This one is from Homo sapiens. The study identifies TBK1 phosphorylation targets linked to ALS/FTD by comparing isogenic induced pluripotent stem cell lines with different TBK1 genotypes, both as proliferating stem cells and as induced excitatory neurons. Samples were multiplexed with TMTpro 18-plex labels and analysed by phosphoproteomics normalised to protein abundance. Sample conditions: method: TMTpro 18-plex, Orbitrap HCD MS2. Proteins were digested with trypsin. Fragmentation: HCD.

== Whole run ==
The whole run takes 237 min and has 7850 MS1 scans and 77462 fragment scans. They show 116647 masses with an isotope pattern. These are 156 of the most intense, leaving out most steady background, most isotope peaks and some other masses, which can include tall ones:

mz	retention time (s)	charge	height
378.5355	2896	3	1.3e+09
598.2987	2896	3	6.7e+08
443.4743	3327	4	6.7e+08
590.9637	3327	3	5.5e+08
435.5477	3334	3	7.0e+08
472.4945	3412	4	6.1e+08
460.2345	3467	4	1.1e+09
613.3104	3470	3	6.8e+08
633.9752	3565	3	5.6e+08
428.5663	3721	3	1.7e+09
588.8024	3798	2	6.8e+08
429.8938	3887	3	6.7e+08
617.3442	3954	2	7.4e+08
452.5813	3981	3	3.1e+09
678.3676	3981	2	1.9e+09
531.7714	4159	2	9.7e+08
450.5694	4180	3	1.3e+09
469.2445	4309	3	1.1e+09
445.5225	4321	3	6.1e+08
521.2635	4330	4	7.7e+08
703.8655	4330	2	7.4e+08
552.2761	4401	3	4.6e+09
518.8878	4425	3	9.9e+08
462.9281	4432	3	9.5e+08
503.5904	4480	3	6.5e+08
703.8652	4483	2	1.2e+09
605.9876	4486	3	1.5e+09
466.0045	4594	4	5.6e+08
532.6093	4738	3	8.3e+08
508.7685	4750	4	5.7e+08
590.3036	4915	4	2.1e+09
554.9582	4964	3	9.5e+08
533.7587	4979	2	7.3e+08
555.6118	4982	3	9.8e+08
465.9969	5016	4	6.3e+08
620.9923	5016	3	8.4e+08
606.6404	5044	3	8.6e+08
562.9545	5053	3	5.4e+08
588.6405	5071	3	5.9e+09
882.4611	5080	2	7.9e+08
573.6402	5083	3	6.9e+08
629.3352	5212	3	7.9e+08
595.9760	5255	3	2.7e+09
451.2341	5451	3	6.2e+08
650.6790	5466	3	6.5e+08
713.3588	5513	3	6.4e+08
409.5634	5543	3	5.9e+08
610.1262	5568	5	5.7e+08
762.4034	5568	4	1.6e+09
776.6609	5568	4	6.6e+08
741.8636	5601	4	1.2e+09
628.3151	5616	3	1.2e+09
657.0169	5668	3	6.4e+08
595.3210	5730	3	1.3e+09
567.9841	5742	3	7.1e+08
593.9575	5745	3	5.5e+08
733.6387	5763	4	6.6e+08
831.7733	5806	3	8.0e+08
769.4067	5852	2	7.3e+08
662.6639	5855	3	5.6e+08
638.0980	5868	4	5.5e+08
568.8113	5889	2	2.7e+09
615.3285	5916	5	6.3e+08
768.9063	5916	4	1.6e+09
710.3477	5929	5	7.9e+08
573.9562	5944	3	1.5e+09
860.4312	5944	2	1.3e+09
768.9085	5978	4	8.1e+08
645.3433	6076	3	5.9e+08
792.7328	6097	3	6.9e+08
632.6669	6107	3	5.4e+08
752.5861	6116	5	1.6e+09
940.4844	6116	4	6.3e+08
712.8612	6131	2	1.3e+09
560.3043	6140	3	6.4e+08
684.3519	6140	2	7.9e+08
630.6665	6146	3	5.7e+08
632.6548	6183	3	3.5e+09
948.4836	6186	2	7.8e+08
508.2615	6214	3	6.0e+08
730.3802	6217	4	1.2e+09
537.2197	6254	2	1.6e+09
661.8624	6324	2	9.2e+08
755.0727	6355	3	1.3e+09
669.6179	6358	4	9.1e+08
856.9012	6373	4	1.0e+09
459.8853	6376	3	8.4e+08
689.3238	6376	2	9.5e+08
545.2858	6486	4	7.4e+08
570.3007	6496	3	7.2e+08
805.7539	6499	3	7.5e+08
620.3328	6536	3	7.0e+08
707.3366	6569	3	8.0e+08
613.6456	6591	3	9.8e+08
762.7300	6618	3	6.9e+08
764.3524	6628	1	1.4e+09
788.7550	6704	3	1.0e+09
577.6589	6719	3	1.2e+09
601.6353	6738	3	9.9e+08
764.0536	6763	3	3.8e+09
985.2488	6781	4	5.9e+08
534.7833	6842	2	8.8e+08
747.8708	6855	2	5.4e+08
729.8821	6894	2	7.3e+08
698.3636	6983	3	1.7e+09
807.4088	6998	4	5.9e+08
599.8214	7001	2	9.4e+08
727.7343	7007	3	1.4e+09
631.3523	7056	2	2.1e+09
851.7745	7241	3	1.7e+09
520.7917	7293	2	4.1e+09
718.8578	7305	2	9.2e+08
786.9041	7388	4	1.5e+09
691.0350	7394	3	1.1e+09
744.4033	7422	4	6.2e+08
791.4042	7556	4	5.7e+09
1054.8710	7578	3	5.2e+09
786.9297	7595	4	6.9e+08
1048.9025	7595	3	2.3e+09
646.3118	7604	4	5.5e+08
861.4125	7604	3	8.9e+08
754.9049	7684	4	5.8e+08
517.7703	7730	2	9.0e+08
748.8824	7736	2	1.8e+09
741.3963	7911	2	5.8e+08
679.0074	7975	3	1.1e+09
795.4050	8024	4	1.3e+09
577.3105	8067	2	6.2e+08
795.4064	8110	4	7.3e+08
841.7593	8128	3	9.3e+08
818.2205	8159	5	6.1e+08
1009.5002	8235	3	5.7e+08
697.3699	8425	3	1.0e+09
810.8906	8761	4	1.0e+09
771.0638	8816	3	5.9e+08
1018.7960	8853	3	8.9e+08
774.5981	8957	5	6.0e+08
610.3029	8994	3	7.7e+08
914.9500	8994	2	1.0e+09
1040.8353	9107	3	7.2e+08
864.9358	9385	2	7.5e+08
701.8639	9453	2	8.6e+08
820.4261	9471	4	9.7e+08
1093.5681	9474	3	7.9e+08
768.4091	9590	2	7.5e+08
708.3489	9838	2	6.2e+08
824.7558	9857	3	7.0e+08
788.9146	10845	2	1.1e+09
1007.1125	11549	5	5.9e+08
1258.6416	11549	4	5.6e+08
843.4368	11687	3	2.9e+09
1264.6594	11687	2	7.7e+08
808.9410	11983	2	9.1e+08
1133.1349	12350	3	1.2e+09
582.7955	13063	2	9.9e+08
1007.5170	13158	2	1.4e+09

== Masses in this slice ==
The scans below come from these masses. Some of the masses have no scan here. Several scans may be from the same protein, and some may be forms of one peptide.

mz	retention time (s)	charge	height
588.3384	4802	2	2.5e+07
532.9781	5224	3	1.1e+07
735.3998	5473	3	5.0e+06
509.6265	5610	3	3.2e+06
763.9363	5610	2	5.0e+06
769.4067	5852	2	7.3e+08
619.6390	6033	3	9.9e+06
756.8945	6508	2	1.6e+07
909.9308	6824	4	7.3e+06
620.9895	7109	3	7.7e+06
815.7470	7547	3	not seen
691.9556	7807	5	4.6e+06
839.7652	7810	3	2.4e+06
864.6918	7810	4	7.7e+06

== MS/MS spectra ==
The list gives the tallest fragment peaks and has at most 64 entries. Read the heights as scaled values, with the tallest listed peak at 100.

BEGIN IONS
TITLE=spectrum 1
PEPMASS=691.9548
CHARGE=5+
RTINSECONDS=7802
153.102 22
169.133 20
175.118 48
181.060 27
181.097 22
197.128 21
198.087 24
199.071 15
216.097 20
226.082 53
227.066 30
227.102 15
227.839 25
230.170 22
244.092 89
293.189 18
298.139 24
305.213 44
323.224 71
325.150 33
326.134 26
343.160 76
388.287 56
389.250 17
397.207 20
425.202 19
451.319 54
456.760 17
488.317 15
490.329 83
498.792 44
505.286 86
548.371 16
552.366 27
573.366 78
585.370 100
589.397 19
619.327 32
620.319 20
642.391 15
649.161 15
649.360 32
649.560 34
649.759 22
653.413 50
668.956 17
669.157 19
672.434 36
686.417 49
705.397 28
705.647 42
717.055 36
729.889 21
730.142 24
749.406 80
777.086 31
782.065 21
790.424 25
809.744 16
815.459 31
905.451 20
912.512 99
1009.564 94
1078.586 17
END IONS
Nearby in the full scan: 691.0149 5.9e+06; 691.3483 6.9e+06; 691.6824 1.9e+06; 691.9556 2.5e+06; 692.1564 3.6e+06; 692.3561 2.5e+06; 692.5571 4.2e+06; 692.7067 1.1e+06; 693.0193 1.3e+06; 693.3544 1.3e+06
Peak annotations: 175.118: y_1, 293.189: y_5++, 305.213: whole tag, 389.250: y_3, 425.202: int(PPET), 456.760: y_8++, 488.317: y_4, 505.286: y_9++, 585.370: y_5, 589.397: int(VGK(tmtpro)), 686.417: y_6, 729.889: y_14-H3PO4++, 815.459: y_7, 912.512: y_8, 1009.564: y_9, 1078.586: y_10-H3PO4
Leading candidate: (tmtpro)-QDVVGK(tmtpro)T(ph)PPSTTVGSHS(ph)PPETPVLTR
P(correct): 0.40
Could also be: (tmtpro)-QDVVGK(tmtpro)TPPSTT(ph)VGSHS(ph)PPETPVLTR (confidence 0.15); (tmtpro)-QDVVGK(tmtpro)TPPS(ph)TTVGSHS(ph)PPETPVLTR (confidence 0.15); (tmtpro)-QDVVGK(tmtpro)TPPSTTVGS(ph)HS(ph)PPETPVLTR (confidence 0.10)
Same sequence; the site is what is uncertain.
Protein: MYND-type zinc finger-containing chromatin reader ZMYND8 (ZMYND8, Q9ULU4), if the peptide is right

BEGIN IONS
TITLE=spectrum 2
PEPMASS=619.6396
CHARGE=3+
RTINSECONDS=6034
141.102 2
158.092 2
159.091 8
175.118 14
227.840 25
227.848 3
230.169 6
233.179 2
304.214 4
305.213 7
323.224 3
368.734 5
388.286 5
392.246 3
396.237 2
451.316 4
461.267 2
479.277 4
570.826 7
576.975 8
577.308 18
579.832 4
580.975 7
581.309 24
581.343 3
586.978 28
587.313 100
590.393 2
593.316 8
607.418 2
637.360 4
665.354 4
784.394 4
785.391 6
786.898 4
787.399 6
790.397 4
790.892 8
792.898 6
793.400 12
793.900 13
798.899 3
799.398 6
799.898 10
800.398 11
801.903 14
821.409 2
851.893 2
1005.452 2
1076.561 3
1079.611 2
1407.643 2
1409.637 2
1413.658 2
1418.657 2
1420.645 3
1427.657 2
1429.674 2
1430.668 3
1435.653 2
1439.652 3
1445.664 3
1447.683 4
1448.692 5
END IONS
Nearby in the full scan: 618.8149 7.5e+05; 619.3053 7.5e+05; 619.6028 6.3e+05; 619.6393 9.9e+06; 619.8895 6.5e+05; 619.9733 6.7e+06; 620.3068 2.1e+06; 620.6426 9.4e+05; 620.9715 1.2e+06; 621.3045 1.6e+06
Peak annotations: 158.092: y_1-NH3, 159.091: imm(W), 175.118: y_1, 304.214: y_2++, 305.213: whole tag, 368.734: y_3++, 392.246: b_1, 461.267: b_2-H2O, 479.277: b_2, 586.978: parent-H3PO4+++, 590.393: y_2-NH3, 607.418: y_2, 637.360: a_3, 665.354: b_3, 821.409: b_5-H3PO4
Leading candidate: (tmtpro)-SSWSS(ph)SDEK(tmtpro)R
P(correct): 0.45
Could also be: (tmtpro)-SSWS(ph)SSDEK(tmtpro)R (confidence 0.30); (tmtpro)-SSWSSS(ph)DEK(tmtpro)R (confidence 0.25)
Same sequence; the site is what is uncertain.
Protein: MYND-type zinc finger-containing chromatin reader ZMYND8 (ZMYND8, Q9ULU4)

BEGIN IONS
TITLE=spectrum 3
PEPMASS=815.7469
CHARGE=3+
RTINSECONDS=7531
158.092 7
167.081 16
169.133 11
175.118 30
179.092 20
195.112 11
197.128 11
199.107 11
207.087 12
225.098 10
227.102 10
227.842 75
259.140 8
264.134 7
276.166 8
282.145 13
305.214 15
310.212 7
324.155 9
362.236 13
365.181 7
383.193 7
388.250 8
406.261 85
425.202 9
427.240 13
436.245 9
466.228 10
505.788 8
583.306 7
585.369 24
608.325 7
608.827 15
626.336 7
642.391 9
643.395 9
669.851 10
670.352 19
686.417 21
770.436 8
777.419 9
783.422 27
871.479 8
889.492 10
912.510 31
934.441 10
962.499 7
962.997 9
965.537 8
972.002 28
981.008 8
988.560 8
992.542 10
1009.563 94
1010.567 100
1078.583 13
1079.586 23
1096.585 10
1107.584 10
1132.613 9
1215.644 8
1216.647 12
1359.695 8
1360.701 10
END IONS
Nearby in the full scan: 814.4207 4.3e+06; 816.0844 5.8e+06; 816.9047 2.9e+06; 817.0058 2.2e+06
Peak annotations: 158.092: y_1-NH3, 175.118: y_1, 259.140: y_2-NH3, 264.134: int(PPS-H2O), 276.166: y_2, 282.145: int(PPS), 305.214: whole tag, 310.212: int(PVL), 324.155: int(PPE), 383.193: int(PPST), 406.261: b_1, 425.202: int(PPET), 583.306: int(PPSTTV), 585.369: y_5, 608.325: y_11-H3PO4++, 626.336: b_10-H2O++, 669.851: b_11-H3PO4++, 686.417: y_6, 770.436: b_5-H2O, 871.479: b_6-H2O, 889.492: b_6, 912.510: y_8, 988.560: b_7, 992.542: y_9-NH3, 1009.563: y_9, 1010.567: y_9 isotope, 1078.583: y_10-H3PO4, 1132.613: b_9, 1215.644: y_11-H3PO4, 1216.647: y_11-H3PO4 isotope, 1359.695: y_13-H3PO4, 1360.701: y_13-H3PO4 isotope
Leading candidate: (tmtpro)-TPPSTTVGSHS(ph)PPETPVLTR
P(correct): 0.99
Could also be: none
Protein: MYND-type zinc finger-containing chromatin reader ZMYND8 (ZMYND8, Q9ULU4)

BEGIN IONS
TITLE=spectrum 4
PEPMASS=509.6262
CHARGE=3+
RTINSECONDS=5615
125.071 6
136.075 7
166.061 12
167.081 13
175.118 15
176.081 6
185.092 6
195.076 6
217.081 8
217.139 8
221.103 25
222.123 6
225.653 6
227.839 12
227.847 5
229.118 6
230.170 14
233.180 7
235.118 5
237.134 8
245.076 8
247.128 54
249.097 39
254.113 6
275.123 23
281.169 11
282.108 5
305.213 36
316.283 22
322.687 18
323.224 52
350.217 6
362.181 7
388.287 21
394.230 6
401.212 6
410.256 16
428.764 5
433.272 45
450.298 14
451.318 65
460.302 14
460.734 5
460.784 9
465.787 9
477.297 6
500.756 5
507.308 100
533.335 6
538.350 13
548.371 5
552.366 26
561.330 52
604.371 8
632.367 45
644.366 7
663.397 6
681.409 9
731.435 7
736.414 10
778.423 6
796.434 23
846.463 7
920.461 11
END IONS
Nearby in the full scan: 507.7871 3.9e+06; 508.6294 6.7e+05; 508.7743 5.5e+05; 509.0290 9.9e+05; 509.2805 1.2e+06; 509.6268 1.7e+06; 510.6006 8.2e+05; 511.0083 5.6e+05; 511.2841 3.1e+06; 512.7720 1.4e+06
Peak annotations: 305.213: whole tag, 433.272: b_1, 451.318: y_1, 533.335: a_2, 552.366: y_2, 561.330: b_2, 604.371: a_3, 632.367: b_3, 663.397: y_3-H2O, 681.409: y_3, 731.435: b_4, 778.423: y_4-H2O, 796.434: y_4, 846.463: b_5
Leading candidate: (tmtpro)-QQAVDETK(tmtpro)
P(correct): 0.99
Could also be: none
Protein: MYND-type zinc finger-containing chromatin reader ZMYND8 (ZMYND8, Q9ULU4)

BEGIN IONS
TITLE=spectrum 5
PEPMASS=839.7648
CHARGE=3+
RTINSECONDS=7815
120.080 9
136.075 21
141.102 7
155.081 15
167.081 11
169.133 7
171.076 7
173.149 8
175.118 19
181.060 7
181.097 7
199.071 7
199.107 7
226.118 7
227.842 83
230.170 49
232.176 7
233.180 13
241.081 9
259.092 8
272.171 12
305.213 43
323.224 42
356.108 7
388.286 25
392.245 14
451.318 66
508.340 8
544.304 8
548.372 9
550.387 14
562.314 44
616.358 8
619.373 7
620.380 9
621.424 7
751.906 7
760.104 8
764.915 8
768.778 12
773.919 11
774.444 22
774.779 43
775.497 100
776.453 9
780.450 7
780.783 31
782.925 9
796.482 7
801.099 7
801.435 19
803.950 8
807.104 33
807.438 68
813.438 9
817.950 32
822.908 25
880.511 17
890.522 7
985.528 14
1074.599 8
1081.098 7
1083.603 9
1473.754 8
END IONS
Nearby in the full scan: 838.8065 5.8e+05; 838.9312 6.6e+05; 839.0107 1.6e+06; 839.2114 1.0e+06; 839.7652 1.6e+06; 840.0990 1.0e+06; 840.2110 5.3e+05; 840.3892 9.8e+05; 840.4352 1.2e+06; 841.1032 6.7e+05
Peak annotations: 226.118: int(PGA), 305.213: whole tag, 392.245: b_1, 451.318: y_1, 550.387: y_2, 562.314: b_3-H3PO4, 619.373: int(K(tmtpro)AD), 621.424: y_3, 775.497: y_5, 807.104: parent-H3PO4+++, 807.438: parent-H3PO4+++ isotope, 822.908: b_10-H3PO4++, 880.511: y_12-H3PO4++, 890.522: y_6
Leading candidate: (tmtpro)-STS(ph)PAS(ph)EK(tmtpro)ADPGAVK(tmtpro)
P(correct): 0.90
Could also be: (tmtpro)-ST(ph)SPAS(ph)EK(tmtpro)ADPGAVK(tmtpro) (confidence 0.05)
Same sequence; the site is what is uncertain.
Protein: MYND-type zinc finger-containing chromatin reader ZMYND8 (ZMYND8, Q9ULU4)

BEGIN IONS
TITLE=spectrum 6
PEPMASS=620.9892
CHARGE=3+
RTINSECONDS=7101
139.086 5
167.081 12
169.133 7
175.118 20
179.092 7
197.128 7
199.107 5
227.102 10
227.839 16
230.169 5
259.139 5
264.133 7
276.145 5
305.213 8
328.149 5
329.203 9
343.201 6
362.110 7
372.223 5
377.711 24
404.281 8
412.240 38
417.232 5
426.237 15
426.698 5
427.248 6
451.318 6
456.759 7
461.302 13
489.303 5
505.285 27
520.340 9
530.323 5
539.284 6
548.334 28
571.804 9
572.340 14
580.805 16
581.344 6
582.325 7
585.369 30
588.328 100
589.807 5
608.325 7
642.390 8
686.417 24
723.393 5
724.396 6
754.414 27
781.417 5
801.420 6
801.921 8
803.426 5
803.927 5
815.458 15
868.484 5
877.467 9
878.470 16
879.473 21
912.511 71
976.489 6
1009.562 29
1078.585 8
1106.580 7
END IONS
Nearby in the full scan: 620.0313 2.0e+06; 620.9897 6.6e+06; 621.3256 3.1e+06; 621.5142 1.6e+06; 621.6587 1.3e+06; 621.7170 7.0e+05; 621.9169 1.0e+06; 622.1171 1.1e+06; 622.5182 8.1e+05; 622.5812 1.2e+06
Against scan 3, the neutral mass is about 584.27 Da lighter. Shared peaks include that scan's y_1, y_5, y_6, y_8 and y_9. Moved by the same mass: that scan's b_7 to 404.281 (b_1 here), b_9 to 548.334 (b_3 here).
Peak annotations: 169.133: int(PV-CO), 175.118: y_1, 197.128: int(PV), 199.107: int(TP), 227.102: int(PE), 259.139: y_2-NH3, 305.213: whole tag, 328.149: int(PET), 343.201: b_4++, 362.110: int(S(ph)PP), 372.223: y_3-NH3, 377.711: b_5-H3PO4++, 404.281: b_1, 426.237: b_6-H3PO4++, 426.698: b_5++, 456.759: y_8++, 461.302: b_2, 505.285: y_9++, 520.340: a_3, 530.323: b_3-H2O, 539.284: b_8-H3PO4++, 548.334: b_3, 585.369: y_5, 588.328: parent-H3PO4+++, 589.807: b_9-H3PO4++, 608.325: y_11-H3PO4++, 686.417: y_6, 754.414: b_5-H3PO4, 815.458: y_7, 912.511: y_8, 1009.562: y_9, 1078.585: y_10-H3PO4
Leading candidate: (tmtpro)-VGSHS(ph)PPETPVLTR
P(correct): 0.99
Could also be: none
Protein: MYND-type zinc finger-containing chromatin reader ZMYND8 (ZMYND8, Q9ULU4)

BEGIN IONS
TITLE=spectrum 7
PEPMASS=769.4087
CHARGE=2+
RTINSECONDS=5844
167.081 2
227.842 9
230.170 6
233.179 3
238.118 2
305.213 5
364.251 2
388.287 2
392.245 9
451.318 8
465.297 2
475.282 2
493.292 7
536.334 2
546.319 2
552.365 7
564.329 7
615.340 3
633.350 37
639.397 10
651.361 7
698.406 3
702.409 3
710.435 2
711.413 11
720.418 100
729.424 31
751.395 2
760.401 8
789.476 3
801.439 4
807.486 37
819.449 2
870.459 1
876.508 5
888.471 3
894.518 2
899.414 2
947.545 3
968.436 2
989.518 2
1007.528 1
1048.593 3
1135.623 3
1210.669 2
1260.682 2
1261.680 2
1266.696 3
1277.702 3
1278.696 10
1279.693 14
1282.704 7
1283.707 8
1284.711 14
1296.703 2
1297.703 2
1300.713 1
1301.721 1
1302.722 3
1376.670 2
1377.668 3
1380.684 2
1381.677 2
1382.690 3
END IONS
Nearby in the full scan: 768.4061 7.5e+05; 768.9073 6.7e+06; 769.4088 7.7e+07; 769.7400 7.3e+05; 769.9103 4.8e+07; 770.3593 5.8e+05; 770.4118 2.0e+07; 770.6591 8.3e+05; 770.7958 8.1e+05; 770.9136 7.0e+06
Peak annotations: 305.213: whole tag, 364.251: a_1, 392.245: b_1, 451.318: y_1, 465.297: a_2, 475.282: b_2-H2O, 493.292: b_2, 536.334: a_3, 546.319: b_3-H2O, 552.365: y_2, 564.329: b_3, 633.350: b_4-H3PO4, 639.397: y_3, 710.435: y_4, 720.418: parent-H3PO4++, 760.401: parent-H2O++, 789.476: y_5-H2O, 801.439: b_6-H3PO4, 807.486: y_5, 876.508: y_6-H3PO4, 888.471: b_7-H3PO4, 899.414: b_6, 947.545: y_7-H3PO4, 968.436: b_7-H2O, 989.518: b_8-H3PO4, 1048.593: y_8-H3PO4
Leading candidate: (tmtpro)-STAS(ph)PASTK(tmtpro)
P(correct): 0.99
Could also be: none
Protein: MYND-type zinc finger-containing chromatin reader ZMYND8 (ZMYND8, Q9ULU4)

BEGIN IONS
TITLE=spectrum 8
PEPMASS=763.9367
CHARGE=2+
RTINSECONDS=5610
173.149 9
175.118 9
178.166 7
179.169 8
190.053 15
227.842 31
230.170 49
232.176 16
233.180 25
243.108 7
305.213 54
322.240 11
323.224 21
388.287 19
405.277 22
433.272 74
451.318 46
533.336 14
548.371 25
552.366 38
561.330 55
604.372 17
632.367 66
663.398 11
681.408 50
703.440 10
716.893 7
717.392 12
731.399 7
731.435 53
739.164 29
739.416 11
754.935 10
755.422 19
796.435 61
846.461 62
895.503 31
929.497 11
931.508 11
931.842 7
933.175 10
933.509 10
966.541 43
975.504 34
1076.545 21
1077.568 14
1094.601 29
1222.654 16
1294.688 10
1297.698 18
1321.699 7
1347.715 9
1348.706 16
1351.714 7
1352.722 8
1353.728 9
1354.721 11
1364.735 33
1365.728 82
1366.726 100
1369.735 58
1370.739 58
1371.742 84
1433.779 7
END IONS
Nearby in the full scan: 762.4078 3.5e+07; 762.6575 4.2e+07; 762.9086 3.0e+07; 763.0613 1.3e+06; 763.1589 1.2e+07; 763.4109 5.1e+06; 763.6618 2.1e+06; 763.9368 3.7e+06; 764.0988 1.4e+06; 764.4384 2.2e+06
The same neutral mass as scan 4, at another charge and at about the same time. Recurring here: scan 4's b_2, b_3, b_4, b_5, y_1, y_2, y_3 and y_4.
Peak annotations: 305.213: whole tag, 405.277: a_1, 433.272: b_1, 451.318: y_1, 533.336: a_2, 552.366: y_2, 561.330: b_2, 604.372: a_3, 632.367: b_3, 663.398: y_3-H2O, 681.408: y_3, 703.440: a_4, 731.435: b_4, 754.935: parent-H2O++, 755.422: parent-NH3++, 796.435: y_4, 846.461: b_5, 895.503: y_5, 966.541: y_6, 975.504: b_6, 1076.545: b_7, 1077.568: y_7-NH3, 1094.601: y_7
Leading candidate: (tmtpro)-QQAVDETK(tmtpro)
P(correct): 0.99
Could also be: none
Protein: MYND-type zinc finger-containing chromatin reader ZMYND8 (ZMYND8, Q9ULU4)

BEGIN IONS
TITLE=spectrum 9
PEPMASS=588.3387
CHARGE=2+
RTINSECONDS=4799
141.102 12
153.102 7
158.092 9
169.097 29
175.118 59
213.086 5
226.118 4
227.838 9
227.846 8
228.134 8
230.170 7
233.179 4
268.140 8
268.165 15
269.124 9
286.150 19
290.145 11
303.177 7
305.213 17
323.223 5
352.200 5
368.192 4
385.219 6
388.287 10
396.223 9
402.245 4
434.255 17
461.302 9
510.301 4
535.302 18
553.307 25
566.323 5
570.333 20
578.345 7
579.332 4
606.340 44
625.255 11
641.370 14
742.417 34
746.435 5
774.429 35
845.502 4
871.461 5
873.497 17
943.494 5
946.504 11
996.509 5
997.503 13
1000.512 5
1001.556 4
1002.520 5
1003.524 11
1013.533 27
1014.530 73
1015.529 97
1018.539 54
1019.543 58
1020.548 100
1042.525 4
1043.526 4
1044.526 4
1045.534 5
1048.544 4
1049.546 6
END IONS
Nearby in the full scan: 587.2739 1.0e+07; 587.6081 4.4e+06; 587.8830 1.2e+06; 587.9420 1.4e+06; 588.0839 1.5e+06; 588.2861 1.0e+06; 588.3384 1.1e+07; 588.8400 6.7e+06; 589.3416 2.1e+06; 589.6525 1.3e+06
Peak annotations: 158.092: y_1-NH3, 175.118: y_1, 268.165: int(PAV), 286.150: y_2-NH3, 303.177: y_2, 305.213: whole tag, 385.219: y_3-NH3, 396.223: int(PAVQ), 402.245: y_3, 434.255: b_1, 535.302: b_2, 553.307: y_5-NH3, 570.333: y_5, 578.345: a_3, 579.332: parent-H2O++, 606.340: b_3, 641.370: y_6, 742.417: y_7, 746.435: a_5, 774.429: b_5, 845.502: a_6, 873.497: b_6, 1001.556: b_7
Leading candidate: (tmtpro)-ETAPAVQR
P(correct): 0.99
Could also be: none
Protein: MYND-type zinc finger-containing chromatin reader ZMYND8 (ZMYND8, Q9ULU4)

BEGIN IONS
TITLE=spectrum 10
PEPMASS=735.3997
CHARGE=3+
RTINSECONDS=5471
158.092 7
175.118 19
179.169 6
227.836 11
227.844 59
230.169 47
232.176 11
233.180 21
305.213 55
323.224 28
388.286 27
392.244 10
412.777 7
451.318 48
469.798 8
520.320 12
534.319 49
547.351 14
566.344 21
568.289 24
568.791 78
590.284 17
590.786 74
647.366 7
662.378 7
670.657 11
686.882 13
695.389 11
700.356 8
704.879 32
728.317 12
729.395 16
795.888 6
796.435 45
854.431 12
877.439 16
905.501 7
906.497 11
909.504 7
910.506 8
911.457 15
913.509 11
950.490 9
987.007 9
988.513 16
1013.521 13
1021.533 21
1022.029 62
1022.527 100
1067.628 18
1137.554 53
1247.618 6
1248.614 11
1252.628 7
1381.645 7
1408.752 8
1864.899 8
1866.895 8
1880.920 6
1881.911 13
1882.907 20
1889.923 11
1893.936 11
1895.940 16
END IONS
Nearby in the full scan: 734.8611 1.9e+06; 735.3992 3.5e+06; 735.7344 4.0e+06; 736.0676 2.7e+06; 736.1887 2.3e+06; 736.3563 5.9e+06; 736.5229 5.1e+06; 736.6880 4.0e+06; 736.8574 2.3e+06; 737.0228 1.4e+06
Peak annotations: 305.213: whole tag, 392.244: b_1, 412.777: b_2++, 451.318: y_1, 469.798: b_3++, 534.319: b_4++, 566.344: y_2, 647.366: b_6++, 695.389: y_3, 704.879: b_7++, 729.395: parent-H2O+++, 796.435: y_4, 877.439: b_10++, 911.457: y_5, 1067.628: b_4, 1137.554: y_7, 1408.752: b_7
Leading candidate: (tmtpro)-SK(tmtpro)NEPEDTEDK(tmtpro)
P(correct): 0.99
Could also be: none
Protein: MYND-type zinc finger-containing chromatin reader ZMYND8 (ZMYND8, Q9ULU4)

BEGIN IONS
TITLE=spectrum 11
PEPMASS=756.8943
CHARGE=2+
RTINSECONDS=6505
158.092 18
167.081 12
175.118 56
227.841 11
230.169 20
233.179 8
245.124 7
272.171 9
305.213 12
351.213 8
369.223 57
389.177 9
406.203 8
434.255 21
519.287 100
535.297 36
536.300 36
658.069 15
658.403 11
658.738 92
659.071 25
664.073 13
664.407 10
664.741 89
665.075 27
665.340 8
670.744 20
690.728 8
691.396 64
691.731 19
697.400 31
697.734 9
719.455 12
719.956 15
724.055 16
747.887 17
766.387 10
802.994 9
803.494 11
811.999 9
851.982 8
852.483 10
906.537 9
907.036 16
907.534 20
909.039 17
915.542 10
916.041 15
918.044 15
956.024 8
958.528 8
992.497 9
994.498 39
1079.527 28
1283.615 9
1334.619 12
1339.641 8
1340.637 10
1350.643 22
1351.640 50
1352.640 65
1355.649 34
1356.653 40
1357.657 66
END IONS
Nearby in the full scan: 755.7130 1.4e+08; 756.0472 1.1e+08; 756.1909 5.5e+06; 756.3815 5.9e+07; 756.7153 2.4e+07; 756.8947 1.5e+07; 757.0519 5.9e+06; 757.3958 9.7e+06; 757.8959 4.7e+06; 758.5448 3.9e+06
Peak annotations: 158.092: y_1-NH3, 175.118: y_1, 245.124: y_2-NH3, 305.213: whole tag, 389.177: y_4-NH3, 406.203: y_4, 434.255: b_1, 519.287: y_5, 665.340: b_4, 747.887: parent-H2O++, 766.387: b_5, 992.497: y_10, 994.498: b_7, 1079.527: y_11
Leading candidate: (tmtpro)-ESGSTLDLSGSR
P(correct): 0.99
Could also be: none
Protein: MYND-type zinc finger-containing chromatin reader ZMYND8 (ZMYND8, Q9ULU4)

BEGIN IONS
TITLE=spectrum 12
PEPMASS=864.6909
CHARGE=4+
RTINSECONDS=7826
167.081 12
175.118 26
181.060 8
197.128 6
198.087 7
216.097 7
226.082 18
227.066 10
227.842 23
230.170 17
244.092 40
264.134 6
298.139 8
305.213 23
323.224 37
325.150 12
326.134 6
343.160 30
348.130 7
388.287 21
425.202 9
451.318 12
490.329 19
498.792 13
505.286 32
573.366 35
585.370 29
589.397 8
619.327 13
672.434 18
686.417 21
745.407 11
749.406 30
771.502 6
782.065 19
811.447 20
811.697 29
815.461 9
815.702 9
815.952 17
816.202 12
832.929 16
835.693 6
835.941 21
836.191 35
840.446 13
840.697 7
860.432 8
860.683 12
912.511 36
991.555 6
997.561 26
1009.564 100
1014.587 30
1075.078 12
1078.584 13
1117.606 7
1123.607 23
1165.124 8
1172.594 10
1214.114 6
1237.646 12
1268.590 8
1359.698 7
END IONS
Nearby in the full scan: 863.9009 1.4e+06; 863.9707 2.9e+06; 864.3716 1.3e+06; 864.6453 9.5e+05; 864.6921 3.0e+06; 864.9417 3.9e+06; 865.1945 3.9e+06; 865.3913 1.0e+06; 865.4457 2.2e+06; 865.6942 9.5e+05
Peak annotations: 175.118: y_1, 305.213: whole tag, 425.202: int(PPET), 505.286: y_9++, 585.370: y_5, 589.397: int(VGK(tmtpro)), 686.417: y_6, 815.461: y_7, 840.446: b_10-H2O++, 860.432: parent-NH3++++, 860.683: parent-NH3++++ isotope, 912.511: y_8, 991.555: y_9-H2O, 1009.564: y_9, 1078.584: y_10-H3PO4, 1359.698: y_13-H3PO4
Leading candidate: (tmtpro)-QDVVGK(tmtpro)T(ph)PPSTTVGSHS(ph)PPETPVLTR
P(correct): 0.45
Could also be: (tmtpro)-QDVVGK(tmtpro)TPPS(ph)TTVGSHS(ph)PPETPVLTR (confidence 0.15); (tmtpro)-QDVVGK(tmtpro)TPPSTT(ph)VGSHS(ph)PPETPVLTR (confidence 0.10); (tmtpro)-QDVVGK(tmtpro)TPPST(ph)TVGSHS(ph)PPETPVLTR (confidence 0.10)
Same sequence; the site is what is uncertain.
Protein: MYND-type zinc finger-containing chromatin reader ZMYND8 (ZMYND8, Q9ULU4)

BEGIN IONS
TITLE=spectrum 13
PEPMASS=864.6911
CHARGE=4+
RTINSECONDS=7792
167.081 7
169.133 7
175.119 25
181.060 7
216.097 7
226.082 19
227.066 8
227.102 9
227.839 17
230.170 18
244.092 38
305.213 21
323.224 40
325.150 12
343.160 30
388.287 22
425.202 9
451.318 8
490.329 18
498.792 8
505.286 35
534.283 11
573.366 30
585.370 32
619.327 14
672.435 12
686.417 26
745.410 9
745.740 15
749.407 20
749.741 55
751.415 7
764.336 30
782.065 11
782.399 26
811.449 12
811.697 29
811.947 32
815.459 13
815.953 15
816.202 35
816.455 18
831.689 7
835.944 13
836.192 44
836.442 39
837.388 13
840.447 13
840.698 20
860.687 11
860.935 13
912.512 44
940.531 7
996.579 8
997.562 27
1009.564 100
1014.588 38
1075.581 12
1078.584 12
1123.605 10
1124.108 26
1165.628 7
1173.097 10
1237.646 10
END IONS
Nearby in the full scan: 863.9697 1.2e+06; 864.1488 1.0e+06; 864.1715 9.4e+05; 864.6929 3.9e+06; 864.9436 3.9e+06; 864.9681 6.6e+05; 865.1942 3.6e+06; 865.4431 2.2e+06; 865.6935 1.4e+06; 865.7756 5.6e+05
Peak annotations: 175.119: y_1, 305.213: whole tag, 425.202: int(PPET), 505.286: y_9++, 585.370: y_5, 686.417: y_6, 815.459: y_7, 840.447: b_10-H2O++, 912.512: y_8, 1009.564: y_9, 1078.584: y_10-H3PO4
Leading candidate: (tmtpro)-QDVVGK(tmtpro)T(ph)PPSTTVGSHS(ph)PPETPVLTR
P(correct): 0.30
Could also be: (tmtpro)-QDVVGK(tmtpro)TPPSTTVGS(ph)HS(ph)PPETPVLTR (confidence 0.25); (tmtpro)-QDVVGK(tmtpro)TPPS(ph)TTVGSHS(ph)PPETPVLTR (confidence 0.10); (tmtpro)-QDVVGK(tmtpro)TPPSTT(ph)VGSHS(ph)PPETPVLTR (confidence 0.10)
Same sequence; the site is what is uncertain.
Protein: MYND-type zinc finger-containing chromatin reader ZMYND8 (ZMYND8, Q9ULU4), if the peptide is right

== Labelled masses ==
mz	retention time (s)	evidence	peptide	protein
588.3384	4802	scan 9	(tmtpro)-ETAPAVQR	ZMYND8
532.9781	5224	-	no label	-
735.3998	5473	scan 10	(tmtpro)-SK(tmtpro)NEPEDTEDK(tmtpro)	ZMYND8
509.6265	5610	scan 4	(tmtpro)-QQAVDETK(tmtpro)	ZMYND8
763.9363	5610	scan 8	(tmtpro)-QQAVDETK(tmtpro)	ZMYND8
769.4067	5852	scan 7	(tmtpro)-STAS(ph)PASTK(tmtpro)	ZMYND8
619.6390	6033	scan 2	(tmtpro)-SSWSS(ph)SDEK(tmtpro)R (site uncertain)	ZMYND8
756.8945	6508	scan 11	(tmtpro)-ESGSTLDLSGSR	ZMYND8
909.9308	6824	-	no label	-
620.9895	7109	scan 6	(tmtpro)-VGSHS(ph)PPETPVLTR	ZMYND8
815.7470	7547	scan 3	(tmtpro)-TPPSTTVGSHS(ph)PPETPVLTR	ZMYND8
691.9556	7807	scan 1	(tmtpro)-QDVVGK(tmtpro)T(ph)PPSTTVGSHS(ph)PPETPVLTR (only a guess)	ZMYND8, if the peptide is right
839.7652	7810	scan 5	(tmtpro)-STS(ph)PAS(ph)EK(tmtpro)ADPGAVK(tmtpro) (site uncertain)	ZMYND8
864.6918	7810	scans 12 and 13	(tmtpro)-QDVVGK(tmtpro)T(ph)PPSTTVGSHS(ph)PPETPVLTR (site uncertain)	ZMYND8

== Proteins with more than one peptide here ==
- Scans 2, 3, 4, 5, 6, 7, 8, 9, 10, 11 and 12: 10 peptides of MYND-type zinc finger-containing chromatin reader ZMYND8 (ZMYND8, Q9ULU4). These scans cover residues 472-480, 610-620, 650-664, 740-765, 809-816, 1016-1023, 1116-1127 and 1149-1158 of its 1186 residues. Scans 1 and 13 may belong here too.